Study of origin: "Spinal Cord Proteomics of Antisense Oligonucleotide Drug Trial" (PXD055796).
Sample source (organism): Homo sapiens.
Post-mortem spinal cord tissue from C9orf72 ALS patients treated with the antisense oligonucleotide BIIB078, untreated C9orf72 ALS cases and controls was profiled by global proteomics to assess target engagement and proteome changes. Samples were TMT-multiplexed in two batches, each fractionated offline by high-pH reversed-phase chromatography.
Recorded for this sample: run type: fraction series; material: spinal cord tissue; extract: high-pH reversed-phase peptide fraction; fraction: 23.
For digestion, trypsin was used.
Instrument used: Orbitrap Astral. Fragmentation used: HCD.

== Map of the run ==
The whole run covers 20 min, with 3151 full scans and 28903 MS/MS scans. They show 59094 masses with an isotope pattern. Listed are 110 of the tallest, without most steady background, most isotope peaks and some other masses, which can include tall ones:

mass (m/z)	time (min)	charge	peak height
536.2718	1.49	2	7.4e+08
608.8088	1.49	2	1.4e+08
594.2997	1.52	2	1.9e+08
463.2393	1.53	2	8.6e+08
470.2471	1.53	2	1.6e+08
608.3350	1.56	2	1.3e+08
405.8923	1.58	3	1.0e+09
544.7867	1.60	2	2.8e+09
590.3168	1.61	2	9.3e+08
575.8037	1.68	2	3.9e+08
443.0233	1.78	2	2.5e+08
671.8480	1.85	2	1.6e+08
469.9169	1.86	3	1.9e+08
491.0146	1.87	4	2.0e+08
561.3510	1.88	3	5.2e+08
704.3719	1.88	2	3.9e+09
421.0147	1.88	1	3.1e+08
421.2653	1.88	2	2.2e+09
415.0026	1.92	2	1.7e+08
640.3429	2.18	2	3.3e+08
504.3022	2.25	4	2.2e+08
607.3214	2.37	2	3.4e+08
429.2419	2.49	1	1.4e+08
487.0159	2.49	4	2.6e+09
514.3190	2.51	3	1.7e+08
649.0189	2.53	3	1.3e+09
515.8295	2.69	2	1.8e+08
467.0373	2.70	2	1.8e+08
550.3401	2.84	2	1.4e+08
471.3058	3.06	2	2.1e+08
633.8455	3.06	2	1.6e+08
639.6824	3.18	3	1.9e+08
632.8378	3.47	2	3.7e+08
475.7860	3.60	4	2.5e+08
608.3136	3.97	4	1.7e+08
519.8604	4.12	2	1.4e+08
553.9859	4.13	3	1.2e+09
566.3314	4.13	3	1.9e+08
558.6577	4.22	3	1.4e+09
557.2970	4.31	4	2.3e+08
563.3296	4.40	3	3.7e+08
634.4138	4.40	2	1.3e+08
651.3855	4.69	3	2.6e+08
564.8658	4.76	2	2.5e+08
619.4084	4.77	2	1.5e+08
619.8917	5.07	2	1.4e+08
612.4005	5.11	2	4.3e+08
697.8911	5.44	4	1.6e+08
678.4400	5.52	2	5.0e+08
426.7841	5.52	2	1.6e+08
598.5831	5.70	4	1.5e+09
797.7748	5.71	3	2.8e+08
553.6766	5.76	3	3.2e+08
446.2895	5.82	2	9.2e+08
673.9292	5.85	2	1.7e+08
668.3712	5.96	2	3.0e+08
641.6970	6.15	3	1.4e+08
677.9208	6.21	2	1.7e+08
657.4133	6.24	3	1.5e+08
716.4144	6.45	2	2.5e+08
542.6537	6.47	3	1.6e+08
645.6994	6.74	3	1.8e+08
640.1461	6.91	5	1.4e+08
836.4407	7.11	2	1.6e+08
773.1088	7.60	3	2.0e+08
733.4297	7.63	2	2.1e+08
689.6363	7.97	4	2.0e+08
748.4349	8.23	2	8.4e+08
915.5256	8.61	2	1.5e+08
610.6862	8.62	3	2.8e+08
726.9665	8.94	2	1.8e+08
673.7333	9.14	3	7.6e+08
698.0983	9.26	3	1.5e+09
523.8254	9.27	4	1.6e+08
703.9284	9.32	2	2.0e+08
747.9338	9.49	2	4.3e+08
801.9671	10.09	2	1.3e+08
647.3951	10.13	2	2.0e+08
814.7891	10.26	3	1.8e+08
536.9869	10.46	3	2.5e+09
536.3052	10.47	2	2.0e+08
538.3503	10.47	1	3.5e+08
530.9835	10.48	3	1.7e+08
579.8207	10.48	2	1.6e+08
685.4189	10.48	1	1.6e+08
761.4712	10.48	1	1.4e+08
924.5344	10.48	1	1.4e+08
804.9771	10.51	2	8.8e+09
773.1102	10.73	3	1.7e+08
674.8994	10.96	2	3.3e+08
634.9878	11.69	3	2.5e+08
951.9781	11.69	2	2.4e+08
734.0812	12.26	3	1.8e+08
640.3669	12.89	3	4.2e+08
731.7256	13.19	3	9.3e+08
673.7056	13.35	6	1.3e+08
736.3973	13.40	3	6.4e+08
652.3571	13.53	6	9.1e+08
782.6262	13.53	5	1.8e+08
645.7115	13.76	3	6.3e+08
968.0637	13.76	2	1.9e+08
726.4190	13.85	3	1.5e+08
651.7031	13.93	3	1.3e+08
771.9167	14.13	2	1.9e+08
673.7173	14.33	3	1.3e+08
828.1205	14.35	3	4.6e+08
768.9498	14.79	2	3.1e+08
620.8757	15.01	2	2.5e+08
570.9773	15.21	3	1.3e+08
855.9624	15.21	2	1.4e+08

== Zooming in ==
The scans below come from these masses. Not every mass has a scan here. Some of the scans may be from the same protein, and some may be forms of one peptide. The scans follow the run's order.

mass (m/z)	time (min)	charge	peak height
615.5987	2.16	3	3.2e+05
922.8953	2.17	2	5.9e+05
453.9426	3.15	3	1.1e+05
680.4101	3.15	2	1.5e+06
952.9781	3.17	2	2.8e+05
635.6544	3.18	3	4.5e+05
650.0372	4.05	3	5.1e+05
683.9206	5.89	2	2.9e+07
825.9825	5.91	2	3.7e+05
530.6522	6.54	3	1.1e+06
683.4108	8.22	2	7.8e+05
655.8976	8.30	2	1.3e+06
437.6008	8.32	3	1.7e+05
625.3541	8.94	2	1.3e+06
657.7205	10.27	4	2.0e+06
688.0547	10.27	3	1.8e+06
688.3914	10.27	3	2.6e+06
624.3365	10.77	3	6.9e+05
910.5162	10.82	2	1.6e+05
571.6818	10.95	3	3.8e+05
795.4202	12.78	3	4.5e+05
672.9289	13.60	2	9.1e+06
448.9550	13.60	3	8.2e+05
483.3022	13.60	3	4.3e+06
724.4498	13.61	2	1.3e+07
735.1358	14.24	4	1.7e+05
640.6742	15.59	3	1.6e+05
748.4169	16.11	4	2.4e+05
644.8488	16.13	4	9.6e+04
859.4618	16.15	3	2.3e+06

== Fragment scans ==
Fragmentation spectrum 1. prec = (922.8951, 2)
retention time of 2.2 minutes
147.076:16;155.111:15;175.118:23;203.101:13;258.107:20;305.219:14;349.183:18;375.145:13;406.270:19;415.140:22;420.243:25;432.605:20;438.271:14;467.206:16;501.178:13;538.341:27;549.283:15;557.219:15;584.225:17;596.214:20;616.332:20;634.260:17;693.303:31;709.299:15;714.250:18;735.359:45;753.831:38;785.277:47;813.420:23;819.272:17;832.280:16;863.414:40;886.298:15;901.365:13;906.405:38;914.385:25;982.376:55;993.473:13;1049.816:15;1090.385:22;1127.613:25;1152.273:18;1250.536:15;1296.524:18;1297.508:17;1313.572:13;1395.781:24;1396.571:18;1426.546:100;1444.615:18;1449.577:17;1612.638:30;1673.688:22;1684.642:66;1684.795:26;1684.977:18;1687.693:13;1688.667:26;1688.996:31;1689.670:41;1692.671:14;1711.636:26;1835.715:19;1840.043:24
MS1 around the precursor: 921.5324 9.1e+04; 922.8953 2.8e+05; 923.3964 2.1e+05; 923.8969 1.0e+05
Best hit: [TMTpro]-DEWQEC[Carbamidomethyl]PC[Carbamidomethyl]SSSR (prob. 99%)
Peak annotations:
175.118 → y1
349.183 → y3
420.243 → b1
549.283 → b2
693.303 → y6
735.359 → b3
863.414 → b4
914.385 → precursor-NH3^2
982.376 → y8
1296.524 → y10

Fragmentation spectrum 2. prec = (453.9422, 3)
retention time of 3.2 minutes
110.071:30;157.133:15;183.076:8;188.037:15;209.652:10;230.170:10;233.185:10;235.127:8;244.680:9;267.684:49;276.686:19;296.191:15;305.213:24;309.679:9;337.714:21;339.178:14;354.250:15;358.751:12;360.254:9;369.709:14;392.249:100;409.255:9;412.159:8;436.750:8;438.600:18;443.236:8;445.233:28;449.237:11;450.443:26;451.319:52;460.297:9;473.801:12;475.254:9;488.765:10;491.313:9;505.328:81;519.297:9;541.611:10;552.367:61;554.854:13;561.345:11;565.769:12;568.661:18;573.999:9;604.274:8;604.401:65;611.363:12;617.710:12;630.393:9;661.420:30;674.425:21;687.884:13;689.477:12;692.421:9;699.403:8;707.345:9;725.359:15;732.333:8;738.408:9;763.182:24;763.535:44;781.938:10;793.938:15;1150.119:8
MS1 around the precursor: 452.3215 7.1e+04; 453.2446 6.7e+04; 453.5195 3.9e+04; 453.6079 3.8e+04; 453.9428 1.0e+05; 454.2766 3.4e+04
Best hit: [TMTpro]-SIVGM[Oxidation]TK[TMTpro] (prob. 98%)
Peak annotations:
267.684 → y2-H2O^2
276.686 → y2^2
305.213 → whole tag
369.709 → y4-H2O^2
392.249 → b1
451.319 → y1
505.328 → b2
552.367 → y2
604.401 → b3
661.420 → b4
692.421 → y4-CH4SO
699.403 → y3
738.408 → y4-H2O

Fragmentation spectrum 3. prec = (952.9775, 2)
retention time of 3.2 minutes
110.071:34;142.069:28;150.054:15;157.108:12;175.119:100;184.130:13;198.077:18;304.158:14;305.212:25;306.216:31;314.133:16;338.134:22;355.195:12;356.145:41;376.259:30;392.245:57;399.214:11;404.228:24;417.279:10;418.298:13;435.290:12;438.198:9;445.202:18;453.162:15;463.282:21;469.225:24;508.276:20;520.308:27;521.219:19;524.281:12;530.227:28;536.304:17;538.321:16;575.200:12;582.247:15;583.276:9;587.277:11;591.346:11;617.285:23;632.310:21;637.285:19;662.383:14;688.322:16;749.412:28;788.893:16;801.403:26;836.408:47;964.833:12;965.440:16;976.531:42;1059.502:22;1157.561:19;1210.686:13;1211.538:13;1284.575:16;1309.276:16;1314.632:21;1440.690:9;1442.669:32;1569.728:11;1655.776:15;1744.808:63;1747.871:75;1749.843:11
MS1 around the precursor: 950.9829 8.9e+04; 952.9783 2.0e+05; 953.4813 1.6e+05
Best hit: [TMTpro]-SAGAASPEELASPEER (prob. 99%)
Peak annotations:
157.108 → y1-H2O
175.119 → y1
304.158 → y2
305.212 → whole tag
314.133 → internal SPE
338.134 → internal PEE-H2O
356.145 → internal PEE
392.245 → b1
435.290 → a2
463.282 → b2
469.225 → internal PEEL
520.308 → b3
591.346 → b4
617.285 → y5
662.383 → b5
688.322 → y6
749.412 → b6
801.403 → y7
1059.502 → y9
1314.632 → y12
1442.669 → y14

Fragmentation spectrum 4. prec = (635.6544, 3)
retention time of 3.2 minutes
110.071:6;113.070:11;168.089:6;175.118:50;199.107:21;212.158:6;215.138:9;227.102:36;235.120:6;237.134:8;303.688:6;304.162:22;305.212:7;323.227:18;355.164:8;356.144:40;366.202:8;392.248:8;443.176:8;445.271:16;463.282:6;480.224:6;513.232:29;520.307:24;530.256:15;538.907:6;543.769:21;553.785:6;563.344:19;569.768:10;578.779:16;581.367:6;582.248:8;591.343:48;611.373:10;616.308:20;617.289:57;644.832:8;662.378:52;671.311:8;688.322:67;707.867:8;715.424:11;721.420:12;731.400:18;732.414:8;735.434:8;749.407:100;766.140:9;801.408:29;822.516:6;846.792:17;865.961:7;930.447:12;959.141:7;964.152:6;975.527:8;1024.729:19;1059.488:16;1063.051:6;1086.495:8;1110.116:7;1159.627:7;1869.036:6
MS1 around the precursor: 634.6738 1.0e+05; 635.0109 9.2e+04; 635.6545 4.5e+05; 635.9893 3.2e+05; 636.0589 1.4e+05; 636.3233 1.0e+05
Same neutral mass as scan 3, at another charge and at about the same time. Recurring here: scan 3's b5, b6, y1, y2, y5, y6, y7 and y9.
Best hit: [TMTpro]-SAGAASPEELASPEER (prob. 99%)
Peak annotations:
175.118 → y1
199.107 → internal PE-CO
227.102 → internal PE
304.162 → y2
305.212 → whole tag
356.144 → internal PEE
392.248 → b1
443.176 → internal SPEE
445.271 → b2-H2O
463.282 → b2
513.232 → y4-NH3
520.307 → b3
530.256 → y4
563.344 → a4
569.768 → y10-H2O^2
578.779 → y10^2
591.343 → b4
617.289 → y5
662.378 → b5
671.311 → y6-NH3
688.322 → y6
731.400 → b6-H2O
749.407 → b6
801.408 → y7
930.447 → y8
1059.488 → y9

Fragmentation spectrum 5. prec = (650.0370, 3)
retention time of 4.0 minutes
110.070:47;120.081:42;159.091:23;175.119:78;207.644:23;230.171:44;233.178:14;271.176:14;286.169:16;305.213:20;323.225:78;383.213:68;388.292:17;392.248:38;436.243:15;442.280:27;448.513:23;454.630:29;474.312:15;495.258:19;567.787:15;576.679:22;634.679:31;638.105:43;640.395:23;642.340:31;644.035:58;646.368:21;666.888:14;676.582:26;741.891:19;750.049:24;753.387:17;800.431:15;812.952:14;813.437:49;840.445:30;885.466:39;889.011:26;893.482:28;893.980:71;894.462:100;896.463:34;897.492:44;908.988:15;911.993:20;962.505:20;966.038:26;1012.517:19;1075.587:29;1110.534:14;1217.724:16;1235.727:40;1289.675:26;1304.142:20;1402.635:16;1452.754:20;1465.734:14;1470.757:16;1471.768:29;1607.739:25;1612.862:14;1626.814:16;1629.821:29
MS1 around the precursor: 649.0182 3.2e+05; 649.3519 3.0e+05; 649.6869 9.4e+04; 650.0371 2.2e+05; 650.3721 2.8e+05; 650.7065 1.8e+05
Best hit: unknown

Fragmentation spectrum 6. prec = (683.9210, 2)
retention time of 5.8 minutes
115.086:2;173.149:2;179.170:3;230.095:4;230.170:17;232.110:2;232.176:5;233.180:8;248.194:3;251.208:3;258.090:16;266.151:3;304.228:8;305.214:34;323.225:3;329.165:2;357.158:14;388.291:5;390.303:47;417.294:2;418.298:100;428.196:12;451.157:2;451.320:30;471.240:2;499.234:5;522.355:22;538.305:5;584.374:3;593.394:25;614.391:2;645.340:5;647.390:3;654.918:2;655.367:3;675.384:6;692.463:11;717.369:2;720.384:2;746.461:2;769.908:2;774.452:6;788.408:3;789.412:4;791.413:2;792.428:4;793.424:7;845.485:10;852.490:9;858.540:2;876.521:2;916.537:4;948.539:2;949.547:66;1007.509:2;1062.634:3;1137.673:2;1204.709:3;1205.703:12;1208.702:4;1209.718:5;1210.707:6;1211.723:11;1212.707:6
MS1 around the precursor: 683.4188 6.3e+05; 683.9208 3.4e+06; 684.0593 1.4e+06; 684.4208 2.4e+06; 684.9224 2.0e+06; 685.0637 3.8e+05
Best hit: [TMTpro]-LPC[Carbamidomethyl]VAAK[TMTpro] (prob. 99%)
Peak annotations:
230.095 → internal PC[Carbamidomethyl]-CO
258.090 → internal PC[Carbamidomethyl]
305.214 → whole tag
357.158 → internal PC[Carbamidomethyl]V
390.303 → a1
418.298 → b1
428.196 → internal PC[Carbamidomethyl]VA
451.320 → y1
499.234 → internal PC[Carbamidomethyl]VAA
522.355 → y2
593.394 → y3
647.390 → a3
675.384 → b3
692.463 → y4
774.452 → b4
845.485 → b5
852.490 → y5
949.547 → y6

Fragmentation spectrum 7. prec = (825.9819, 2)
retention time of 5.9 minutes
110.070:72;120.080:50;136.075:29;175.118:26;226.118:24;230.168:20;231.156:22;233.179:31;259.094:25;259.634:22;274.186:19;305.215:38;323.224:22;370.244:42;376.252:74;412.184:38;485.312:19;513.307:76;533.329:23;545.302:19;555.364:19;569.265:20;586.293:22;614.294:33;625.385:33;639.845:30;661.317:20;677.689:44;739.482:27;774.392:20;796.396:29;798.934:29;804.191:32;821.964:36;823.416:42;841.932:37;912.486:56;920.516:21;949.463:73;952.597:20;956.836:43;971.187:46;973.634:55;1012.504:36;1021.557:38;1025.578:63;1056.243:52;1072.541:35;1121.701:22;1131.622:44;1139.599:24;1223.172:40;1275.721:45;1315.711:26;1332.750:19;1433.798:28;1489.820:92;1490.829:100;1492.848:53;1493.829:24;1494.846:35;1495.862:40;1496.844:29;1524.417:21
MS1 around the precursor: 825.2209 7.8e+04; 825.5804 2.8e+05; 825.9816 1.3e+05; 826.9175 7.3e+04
Best hit: [TMTpro]-AHLLAAALGPAGER (prob. 99%)
Peak annotations:
110.070 → imm H
175.118 → y1
226.118 → internal GPA
305.215 → whole tag
376.252 → b1
485.312 → a2
513.307 → b2
569.265 → y6-NH3
586.293 → y6
739.482 → b4
912.486 → y10
952.597 → b7
1025.578 → y11
1275.721 → y13

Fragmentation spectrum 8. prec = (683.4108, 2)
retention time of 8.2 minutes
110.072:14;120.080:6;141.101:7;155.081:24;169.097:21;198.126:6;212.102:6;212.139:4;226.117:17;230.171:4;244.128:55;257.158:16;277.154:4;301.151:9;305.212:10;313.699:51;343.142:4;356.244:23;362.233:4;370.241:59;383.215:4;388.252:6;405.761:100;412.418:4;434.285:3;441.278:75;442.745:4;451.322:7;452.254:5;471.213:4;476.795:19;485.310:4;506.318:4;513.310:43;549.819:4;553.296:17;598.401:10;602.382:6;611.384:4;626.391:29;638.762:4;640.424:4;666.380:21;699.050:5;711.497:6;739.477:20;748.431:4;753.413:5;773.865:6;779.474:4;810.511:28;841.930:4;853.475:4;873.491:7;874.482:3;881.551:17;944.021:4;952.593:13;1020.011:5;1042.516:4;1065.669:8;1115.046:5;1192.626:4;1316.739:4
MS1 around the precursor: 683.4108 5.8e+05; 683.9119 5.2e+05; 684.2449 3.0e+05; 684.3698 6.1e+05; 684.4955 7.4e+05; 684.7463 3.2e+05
Against scan 7, this peptide measures about 285.14 Da lighter. Shared peaks include that scan's b2, b4 and b7. Moved by the same mass: scan 7's y6 to 301.151 (y4 here).
Best hit: [TMTpro]-AHLLAAALGPAG (prob. 99%)
Peak annotations:
110.072 → imm H
226.117 → y3-H2O
244.128 → y3
301.151 → y4
305.212 → whole tag
441.278 → b6^2
476.795 → b7^2
485.310 → a2
513.310 → b2
598.401 → a3
626.391 → b3
739.477 → b4
810.511 → b5
881.551 → b6
952.593 → b7
1065.669 → b8

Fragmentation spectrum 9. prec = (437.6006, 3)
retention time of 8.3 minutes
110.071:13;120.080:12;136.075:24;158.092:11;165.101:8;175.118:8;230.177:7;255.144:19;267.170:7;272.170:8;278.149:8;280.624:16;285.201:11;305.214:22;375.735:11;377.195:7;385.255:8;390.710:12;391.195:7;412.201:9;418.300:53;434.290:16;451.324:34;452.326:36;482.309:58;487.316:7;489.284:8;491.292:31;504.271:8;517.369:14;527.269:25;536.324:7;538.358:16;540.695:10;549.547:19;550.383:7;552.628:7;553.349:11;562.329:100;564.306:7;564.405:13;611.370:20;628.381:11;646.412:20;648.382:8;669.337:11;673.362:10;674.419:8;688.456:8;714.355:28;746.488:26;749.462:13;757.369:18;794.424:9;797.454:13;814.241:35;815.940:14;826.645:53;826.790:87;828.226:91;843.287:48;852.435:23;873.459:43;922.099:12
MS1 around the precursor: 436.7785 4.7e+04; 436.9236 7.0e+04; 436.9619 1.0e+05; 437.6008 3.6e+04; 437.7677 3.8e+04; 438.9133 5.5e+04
Best hit: [TMTpro]-WAPVAPLPR (prob. 99%)
Peak annotations:
158.092 → y1-NH3
175.118 → y1
255.144 → y2-NH3
272.170 → y2
305.214 → whole tag
385.255 → y3
482.309 → y4
491.292 → b1
536.324 → y5-NH3
553.349 → y5
562.329 → b2
749.462 → y7

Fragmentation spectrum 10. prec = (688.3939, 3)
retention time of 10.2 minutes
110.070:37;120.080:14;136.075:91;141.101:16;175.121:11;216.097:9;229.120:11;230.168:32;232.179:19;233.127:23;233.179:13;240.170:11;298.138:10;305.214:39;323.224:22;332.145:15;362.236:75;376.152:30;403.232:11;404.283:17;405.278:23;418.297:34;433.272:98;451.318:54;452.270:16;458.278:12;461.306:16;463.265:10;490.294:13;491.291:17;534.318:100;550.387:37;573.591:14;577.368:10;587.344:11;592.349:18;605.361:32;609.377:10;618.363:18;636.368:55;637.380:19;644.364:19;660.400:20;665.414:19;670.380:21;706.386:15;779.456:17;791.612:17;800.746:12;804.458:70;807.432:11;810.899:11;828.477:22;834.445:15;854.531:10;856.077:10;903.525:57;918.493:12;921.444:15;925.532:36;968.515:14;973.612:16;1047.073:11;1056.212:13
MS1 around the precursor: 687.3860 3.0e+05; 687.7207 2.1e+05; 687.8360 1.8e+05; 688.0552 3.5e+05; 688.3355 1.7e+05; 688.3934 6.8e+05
Best hit: [TMTpro]-VMTPAVYAPYDVK[TMTpro] at M+1 (prob. 90%)
Peak annotations:
136.075 → imm Y
305.214 → whole tag
376.152 → internal PYD
404.283 → b1
451.318 → y1
463.265 → y5^2
550.387 → y2
618.363 → b3-H2O
636.368 → b3
665.414 → y3
804.458 → b5
828.477 → y4
903.525 → b6
925.532 → y5

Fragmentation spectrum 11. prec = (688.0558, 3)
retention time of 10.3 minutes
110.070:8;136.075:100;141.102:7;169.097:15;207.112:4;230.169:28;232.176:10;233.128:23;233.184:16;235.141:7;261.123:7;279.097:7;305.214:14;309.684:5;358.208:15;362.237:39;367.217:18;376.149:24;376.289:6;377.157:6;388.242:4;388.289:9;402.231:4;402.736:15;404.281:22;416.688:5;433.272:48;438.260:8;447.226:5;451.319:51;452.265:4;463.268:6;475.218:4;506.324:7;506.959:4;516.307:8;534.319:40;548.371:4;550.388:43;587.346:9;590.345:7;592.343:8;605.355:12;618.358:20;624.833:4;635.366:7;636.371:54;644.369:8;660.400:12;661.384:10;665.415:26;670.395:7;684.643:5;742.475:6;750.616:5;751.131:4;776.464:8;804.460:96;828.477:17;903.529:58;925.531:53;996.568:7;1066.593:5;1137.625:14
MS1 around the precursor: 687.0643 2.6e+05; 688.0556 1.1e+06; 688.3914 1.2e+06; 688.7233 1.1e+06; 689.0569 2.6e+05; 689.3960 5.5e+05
Best hit: [TMTpro]-VMTPAVYAPYDVK[TMTpro] (prob. 99%)
Peak annotations:
136.075 → imm Y
141.102 → internal PA-CO
169.097 → internal PA
233.128 → internal PY-CO
261.123 → internal PY
279.097 → internal YD
305.214 → whole tag
376.149 → internal PYD
376.289 → a1
404.281 → b1
451.319 → y1
463.268 → y5^2
475.218 → internal PYDV
550.388 → y2
618.358 → b3-H2O
636.371 → b3
665.415 → y3
776.464 → a5
804.460 → b5
828.477 → y4
903.529 → b6
925.531 → y5
996.568 → y6
1066.593 → b7
1137.625 → b8

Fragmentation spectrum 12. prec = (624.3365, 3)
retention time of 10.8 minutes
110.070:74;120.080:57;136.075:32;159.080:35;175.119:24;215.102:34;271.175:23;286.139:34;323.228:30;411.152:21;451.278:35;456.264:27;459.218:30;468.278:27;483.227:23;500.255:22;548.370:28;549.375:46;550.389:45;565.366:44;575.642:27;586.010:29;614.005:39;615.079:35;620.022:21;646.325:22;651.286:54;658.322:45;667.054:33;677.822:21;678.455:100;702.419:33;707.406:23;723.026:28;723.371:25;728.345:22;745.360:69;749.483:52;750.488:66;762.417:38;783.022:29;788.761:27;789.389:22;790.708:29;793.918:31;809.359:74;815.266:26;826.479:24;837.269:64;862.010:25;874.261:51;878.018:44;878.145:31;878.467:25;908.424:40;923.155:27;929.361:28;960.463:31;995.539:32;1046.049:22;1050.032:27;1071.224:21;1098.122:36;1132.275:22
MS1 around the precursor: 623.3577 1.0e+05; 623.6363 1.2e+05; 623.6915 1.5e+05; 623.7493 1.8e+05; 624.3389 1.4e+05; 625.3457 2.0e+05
Best hit: [TMTpro]-FLLAVDVSASM[Oxidation]NQR (prob. 99%)
Peak annotations:
120.080 → imm F
175.119 → y1
500.255 → y4-CH4SO
565.366 → b2
651.286 → y5
658.322 → y6-CH4SO
678.455 → b3
745.360 → y7-CH4SO
749.483 → b4
809.359 → y7
908.424 → y8

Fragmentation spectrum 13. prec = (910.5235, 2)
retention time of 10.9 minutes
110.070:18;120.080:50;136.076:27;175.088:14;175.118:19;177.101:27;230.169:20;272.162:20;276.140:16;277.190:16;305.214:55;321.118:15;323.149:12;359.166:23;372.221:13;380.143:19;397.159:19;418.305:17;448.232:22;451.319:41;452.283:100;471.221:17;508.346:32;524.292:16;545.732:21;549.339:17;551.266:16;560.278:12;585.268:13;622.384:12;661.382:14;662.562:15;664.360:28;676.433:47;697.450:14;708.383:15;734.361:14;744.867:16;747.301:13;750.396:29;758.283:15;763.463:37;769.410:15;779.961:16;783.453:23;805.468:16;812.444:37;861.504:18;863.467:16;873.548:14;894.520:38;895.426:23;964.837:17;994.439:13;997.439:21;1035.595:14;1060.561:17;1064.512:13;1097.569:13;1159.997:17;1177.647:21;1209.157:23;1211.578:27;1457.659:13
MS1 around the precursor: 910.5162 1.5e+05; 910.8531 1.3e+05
Best hit: [TMTpro]-FLSLEYSPAGK[TMTpro] (prob. 99%)
Peak annotations:
120.080 → imm F
136.076 → imm Y
305.214 → whole tag
380.143 → internal EYS
451.319 → y1
452.283 → b1
508.346 → y2
676.433 → y4
763.463 → y5
894.520 → b5

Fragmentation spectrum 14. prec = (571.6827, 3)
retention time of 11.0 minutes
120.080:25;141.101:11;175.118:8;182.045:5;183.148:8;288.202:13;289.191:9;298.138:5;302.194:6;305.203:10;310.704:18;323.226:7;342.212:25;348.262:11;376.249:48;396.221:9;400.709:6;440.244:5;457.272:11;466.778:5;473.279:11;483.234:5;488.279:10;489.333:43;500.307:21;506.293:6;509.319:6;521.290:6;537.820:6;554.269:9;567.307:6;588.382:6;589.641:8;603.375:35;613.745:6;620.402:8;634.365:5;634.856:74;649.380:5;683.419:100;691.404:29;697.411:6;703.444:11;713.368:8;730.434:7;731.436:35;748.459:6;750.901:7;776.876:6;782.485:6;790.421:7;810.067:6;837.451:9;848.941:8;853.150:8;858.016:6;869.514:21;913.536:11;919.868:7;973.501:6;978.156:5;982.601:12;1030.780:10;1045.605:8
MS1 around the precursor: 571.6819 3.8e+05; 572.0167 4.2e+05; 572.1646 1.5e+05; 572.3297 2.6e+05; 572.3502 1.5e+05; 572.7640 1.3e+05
Best hit: [TMTpro]-ALNQLSVPLGQLR (prob. 99%)
Peak annotations:
175.118 → y1
288.202 → y2
342.212 → y6^2
376.249 → b1
396.221 → internal PLGQ
473.279 → y4
489.333 → b2
603.375 → b3
683.419 → y6
703.444 → a4
731.436 → b4
782.485 → y7
869.514 → y8
913.536 → b6-H2O
982.601 → y9

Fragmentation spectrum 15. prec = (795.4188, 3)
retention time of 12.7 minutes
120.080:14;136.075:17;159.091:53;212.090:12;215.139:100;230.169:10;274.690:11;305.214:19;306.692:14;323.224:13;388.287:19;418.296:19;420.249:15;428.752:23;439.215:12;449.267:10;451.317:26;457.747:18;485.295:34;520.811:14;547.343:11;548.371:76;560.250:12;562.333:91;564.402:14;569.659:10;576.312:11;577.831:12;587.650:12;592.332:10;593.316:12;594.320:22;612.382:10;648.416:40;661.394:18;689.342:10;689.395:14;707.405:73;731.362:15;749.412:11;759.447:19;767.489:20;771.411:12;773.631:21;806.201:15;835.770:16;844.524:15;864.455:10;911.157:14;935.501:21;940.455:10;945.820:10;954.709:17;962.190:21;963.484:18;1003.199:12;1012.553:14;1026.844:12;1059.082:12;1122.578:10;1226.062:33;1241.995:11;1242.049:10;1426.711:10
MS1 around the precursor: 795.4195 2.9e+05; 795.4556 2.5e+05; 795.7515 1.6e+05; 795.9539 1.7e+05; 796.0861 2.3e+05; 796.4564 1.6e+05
Best hit: [TMTpro]-AMSIPMWVDNVQC[Carbamidomethyl]PK[TMTpro] (prob. 90%)
Peak annotations:
159.091 → imm W
274.690 → y2^2
305.214 → whole tag
451.317 → y1
548.371 → y2
576.312 → b3-H2O
594.320 → b3
689.395 → b4-H2O
707.405 → b4
935.501 → b6

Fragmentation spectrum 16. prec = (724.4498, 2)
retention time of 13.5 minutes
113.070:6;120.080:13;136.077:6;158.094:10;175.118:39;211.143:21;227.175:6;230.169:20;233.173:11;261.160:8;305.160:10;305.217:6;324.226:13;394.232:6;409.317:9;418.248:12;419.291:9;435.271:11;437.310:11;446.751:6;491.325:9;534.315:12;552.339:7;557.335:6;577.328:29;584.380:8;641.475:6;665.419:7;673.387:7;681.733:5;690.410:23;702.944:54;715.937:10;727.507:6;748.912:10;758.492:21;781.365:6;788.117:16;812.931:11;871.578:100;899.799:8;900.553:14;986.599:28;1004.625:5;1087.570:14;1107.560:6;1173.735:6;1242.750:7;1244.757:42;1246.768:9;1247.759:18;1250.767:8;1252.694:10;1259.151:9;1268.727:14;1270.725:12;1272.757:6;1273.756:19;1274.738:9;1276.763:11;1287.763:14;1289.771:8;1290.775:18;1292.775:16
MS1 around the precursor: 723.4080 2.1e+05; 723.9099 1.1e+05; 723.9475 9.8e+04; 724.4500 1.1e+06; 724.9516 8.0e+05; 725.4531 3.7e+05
Best hit: [TMTpro]-R[Deamidated]DLPLLLFR (prob. 90%)
Peak annotations:
120.080 → imm F
158.094 → y1-NH3
175.118 → y1
305.160 → y2-NH3
324.226 → internal LPL
394.232 → b4^2
418.248 → y3-NH3
435.271 → y3
437.310 → internal LPLL
577.328 → b2
584.380 → internal PLLLF
673.387 → b3-NH3
690.410 → b3
715.937 → precursor-NH3^2
758.492 → y6
871.578 → y7
900.553 → b5
986.599 → y8

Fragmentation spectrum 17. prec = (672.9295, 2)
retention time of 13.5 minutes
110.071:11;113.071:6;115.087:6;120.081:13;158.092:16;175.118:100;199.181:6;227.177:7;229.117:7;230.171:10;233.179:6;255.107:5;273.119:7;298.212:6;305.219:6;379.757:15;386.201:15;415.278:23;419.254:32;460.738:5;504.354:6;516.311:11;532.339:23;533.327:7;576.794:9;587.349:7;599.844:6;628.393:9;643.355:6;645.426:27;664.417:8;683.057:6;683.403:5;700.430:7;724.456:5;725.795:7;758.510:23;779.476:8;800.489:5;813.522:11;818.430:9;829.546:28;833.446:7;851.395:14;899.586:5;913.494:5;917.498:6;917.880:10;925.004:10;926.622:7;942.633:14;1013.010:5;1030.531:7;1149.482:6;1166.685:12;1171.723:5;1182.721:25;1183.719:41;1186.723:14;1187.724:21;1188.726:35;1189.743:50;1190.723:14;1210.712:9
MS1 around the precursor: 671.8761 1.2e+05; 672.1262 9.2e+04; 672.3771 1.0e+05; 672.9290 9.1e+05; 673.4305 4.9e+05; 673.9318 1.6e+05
Best hit: [TMTpro]-NIIIALIDR (prob. 99%)
Peak annotations:
158.092 → y1-NH3
175.118 → y1
199.181 → internal II-CO
227.177 → internal II
229.117 → internal ID
273.119 → y2-NH3
298.212 → internal IIA
386.201 → y3-NH3
419.254 → b1
504.354 → a2
516.311 → y4
532.339 → b2
587.349 → y5
628.393 → b3-NH3
645.426 → b3
664.417 → precursor-NH3^2
683.403 → y6-NH3
700.430 → y6
758.510 → b4
813.522 → y7
829.546 → b5
942.633 → b6

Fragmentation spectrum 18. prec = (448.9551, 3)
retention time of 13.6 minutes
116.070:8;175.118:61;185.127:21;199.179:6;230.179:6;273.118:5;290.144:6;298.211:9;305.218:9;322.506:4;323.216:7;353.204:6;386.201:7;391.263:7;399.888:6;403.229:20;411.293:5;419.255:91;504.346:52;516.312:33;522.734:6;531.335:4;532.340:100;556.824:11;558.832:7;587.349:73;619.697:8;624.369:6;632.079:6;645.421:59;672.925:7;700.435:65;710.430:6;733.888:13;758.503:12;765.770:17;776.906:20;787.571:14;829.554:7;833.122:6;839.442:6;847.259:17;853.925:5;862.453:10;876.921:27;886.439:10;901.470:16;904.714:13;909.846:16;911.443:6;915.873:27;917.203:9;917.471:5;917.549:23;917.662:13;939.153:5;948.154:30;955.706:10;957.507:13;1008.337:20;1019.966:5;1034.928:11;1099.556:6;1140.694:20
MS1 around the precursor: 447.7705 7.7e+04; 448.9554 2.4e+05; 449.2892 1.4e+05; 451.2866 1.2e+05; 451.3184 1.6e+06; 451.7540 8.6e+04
The same neutral mass as scan 17, in a different charge state and at about the same time. Shared peaks include that scan's b2, b3, b4, b5, y1, y4, y5 and y6.
Best hit: [TMTpro]-NIIIALIDR (prob. 99%)
Peak annotations:
175.118 → y1
185.127 → internal IA
273.118 → y2-NH3
290.144 → y2
298.211 → internal IIA
386.201 → y3-NH3
391.263 → a1
403.229 → y3
411.293 → internal IIIA
419.255 → b1
504.346 → a2
516.312 → y4
532.340 → b2
587.349 → y5
645.421 → b3
672.925 → precursor^2
700.435 → y6
758.503 → b4
829.554 → b5

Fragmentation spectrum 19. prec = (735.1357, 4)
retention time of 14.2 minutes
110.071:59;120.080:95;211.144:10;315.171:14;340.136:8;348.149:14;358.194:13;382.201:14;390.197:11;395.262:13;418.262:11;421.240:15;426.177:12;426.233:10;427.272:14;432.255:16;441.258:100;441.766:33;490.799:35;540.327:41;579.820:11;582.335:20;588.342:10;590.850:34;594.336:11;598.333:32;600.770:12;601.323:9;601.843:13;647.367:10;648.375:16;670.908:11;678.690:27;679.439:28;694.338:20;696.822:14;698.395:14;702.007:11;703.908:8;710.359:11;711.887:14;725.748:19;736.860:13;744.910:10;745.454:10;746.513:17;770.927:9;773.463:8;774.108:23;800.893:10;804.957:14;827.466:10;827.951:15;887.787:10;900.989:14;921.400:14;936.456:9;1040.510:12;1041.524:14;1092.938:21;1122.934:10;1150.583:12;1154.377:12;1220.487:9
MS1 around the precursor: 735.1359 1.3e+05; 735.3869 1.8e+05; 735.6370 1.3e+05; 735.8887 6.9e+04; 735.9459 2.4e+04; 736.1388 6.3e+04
Best hit: no reliable match

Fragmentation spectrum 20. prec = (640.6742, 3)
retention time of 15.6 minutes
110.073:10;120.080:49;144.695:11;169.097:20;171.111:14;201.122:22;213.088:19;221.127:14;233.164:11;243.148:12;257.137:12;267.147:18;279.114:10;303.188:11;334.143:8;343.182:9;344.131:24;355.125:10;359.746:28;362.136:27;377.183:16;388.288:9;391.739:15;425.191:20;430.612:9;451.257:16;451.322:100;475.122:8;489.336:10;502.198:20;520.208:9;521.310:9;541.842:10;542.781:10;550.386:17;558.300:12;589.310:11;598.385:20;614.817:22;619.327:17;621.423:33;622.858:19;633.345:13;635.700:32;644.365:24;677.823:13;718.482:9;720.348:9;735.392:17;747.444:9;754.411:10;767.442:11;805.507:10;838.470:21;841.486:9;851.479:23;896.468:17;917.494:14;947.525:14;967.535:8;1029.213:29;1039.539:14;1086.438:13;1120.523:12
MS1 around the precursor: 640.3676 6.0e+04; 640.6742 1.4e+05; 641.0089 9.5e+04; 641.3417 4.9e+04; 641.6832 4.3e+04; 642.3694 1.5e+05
Best hit: [Acetyl]-TSMASLFSFTSPAVK[TMTpro] (prob. 99%)
Peak annotations:
120.080 → imm F
213.088 → b2-H2O
334.143 → a3
344.131 → b3-H2O
359.746 → y4^2
362.136 → b3
451.322 → y1
502.198 → b5-H2O
520.208 → b5
550.386 → y2
621.423 → y3
644.365 → y9^2
718.482 → y4
805.507 → y5

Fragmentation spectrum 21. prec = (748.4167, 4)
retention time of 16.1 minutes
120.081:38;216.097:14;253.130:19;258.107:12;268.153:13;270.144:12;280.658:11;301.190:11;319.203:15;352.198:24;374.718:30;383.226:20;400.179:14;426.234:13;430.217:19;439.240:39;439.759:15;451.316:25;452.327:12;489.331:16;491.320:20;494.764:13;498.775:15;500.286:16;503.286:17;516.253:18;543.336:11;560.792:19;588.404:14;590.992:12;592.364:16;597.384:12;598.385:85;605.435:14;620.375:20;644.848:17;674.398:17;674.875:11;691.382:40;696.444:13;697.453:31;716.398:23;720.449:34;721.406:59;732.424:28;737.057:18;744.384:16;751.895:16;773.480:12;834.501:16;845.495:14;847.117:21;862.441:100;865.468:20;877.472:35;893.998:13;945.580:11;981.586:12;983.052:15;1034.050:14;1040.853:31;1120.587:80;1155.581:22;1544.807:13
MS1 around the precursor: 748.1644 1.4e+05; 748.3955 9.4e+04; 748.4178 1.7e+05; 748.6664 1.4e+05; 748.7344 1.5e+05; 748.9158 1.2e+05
Best hit: [TMTpro]-SVTELNGDIITNTMTLGDIVFK[TMTpro] at M+1 (prob. 90%)
Peak annotations:
120.081 → imm F
451.316 → y1
491.320 → b2
592.364 → b3
598.385 → y2
697.453 → y3
721.406 → b4
834.501 → b5
1120.587 → b8
1544.807 → b12-NH3

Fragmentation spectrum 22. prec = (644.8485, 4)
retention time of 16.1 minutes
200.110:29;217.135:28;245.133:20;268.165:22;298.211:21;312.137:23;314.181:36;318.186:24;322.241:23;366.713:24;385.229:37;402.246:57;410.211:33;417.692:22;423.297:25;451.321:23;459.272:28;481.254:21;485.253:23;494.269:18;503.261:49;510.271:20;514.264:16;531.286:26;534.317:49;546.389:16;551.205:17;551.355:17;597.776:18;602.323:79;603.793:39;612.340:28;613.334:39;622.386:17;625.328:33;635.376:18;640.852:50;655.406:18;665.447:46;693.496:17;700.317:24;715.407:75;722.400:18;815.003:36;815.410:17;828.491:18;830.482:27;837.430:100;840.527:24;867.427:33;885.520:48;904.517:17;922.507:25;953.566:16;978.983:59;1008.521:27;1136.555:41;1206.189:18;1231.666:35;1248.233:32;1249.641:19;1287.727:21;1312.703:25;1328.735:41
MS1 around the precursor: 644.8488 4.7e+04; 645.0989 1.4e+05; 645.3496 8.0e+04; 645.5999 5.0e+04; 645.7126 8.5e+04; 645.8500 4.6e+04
Best hit: [TMTpro]-TQTSDPAMLPTMIGLLAEAGVR (prob. 99%)
Peak annotations:
298.211 → internal LLA
314.181 → y3-NH3
402.246 → y4
510.271 → internal PAMLP
514.264 → y5-NH3
531.286 → y5
534.317 → b2
602.323 → y6
613.334 → internal PTMIGL
635.376 → b3
715.407 → y7
722.400 → b4
828.491 → y8
837.430 → b5
885.520 → y9
1136.555 → b8
1249.641 → b9

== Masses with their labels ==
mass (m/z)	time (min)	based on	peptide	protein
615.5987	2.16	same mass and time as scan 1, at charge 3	[TMTpro]-DEWQEC[Carbamidomethyl]PC[Carbamidomethyl]SSSR	KBTBD11
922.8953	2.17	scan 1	[TMTpro]-DEWQEC[Carbamidomethyl]PC[Carbamidomethyl]SSSR	KBTBD11
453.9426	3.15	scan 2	[TMTpro]-SIVGM[Oxidation]TK[TMTpro]	SNX2
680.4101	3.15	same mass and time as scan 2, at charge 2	[TMTpro]-SIVGM[Oxidation]TK[TMTpro]	SNX2
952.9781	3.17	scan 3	[TMTpro]-SAGAASPEELASPEER	KBTBD11
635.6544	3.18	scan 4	[TMTpro]-SAGAASPEELASPEER	KBTBD11
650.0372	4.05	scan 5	unlabelled	-
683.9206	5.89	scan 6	[TMTpro]-LPC[Carbamidomethyl]VAAK[TMTpro]	CS
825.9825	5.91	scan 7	[TMTpro]-AHLLAAALGPAGER	KBTBD11
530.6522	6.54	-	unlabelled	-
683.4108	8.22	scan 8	[TMTpro]-AHLLAAALGPAG	KBTBD11
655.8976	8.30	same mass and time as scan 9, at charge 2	[TMTpro]-WAPVAPLPR	KBTBD11
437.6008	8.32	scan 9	[TMTpro]-WAPVAPLPR	KBTBD11
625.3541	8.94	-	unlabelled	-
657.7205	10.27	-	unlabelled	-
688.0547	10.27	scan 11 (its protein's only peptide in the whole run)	[TMTpro]-VMTPAVYAPYDVK[TMTpro]	CHL1 (rests on one peptide)
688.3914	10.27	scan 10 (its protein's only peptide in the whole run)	[TMTpro]-VMTPAVYAPYDVK[TMTpro] at M+1	CHL1 (rests on one peptide)
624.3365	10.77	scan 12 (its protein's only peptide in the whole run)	[TMTpro]-FLLAVDVSASM[Oxidation]NQR	RO60 (rests on one peptide)
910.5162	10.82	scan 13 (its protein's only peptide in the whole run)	[TMTpro]-FLSLEYSPAGK[TMTpro]	ARHGAP39 (rests on one peptide)
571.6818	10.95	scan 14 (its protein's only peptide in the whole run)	[TMTpro]-ALNQLSVPLGQLR	COG2 (rests on one peptide)
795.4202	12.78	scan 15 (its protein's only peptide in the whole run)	[TMTpro]-AMSIPMWVDNVQC[Carbamidomethyl]PK[TMTpro]	CD163 (rests on one peptide)
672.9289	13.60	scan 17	[TMTpro]-NIIIALIDR	VPS35
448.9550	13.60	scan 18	[TMTpro]-NIIIALIDR	VPS35
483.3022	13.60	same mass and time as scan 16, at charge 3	[TMTpro]-R[Deamidated]DLPLLLFR	PHGDH
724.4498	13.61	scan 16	[TMTpro]-R[Deamidated]DLPLLLFR	PHGDH
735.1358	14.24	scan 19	unlabelled	-
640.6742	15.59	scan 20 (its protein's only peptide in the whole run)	[Acetyl]-TSMASLFSFTSPAVK[TMTpro]	SMAD5 (rests on one peptide)
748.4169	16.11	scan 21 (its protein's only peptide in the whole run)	[TMTpro]-SVTELNGDIITNTMTLGDIVFK[TMTpro] at M+1	FABP1 (or a close relative) (rests on one peptide)
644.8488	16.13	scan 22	[TMTpro]-TQTSDPAMLPTMIGLLAEAGVR	PHGDH
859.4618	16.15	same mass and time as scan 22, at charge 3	[TMTpro]-TQTSDPAMLPTMIGLLAEAGVR	PHGDH

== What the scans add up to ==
- Scans 1, 3, 4, 7, 8 and 9: 5 peptides of Kelch repeat and BTB domain-containing protein 11 (KBTBD11, O94819). These scans cover residues 82-97, 294-307, 435-443 and 478-489 of its 623 residues.
- Scans 16 and 22: 2 peptides of D-3-phosphoglycerate dehydrogenase (PHGDH, O43175). These scans cover residues 461-491 of its 533 residues.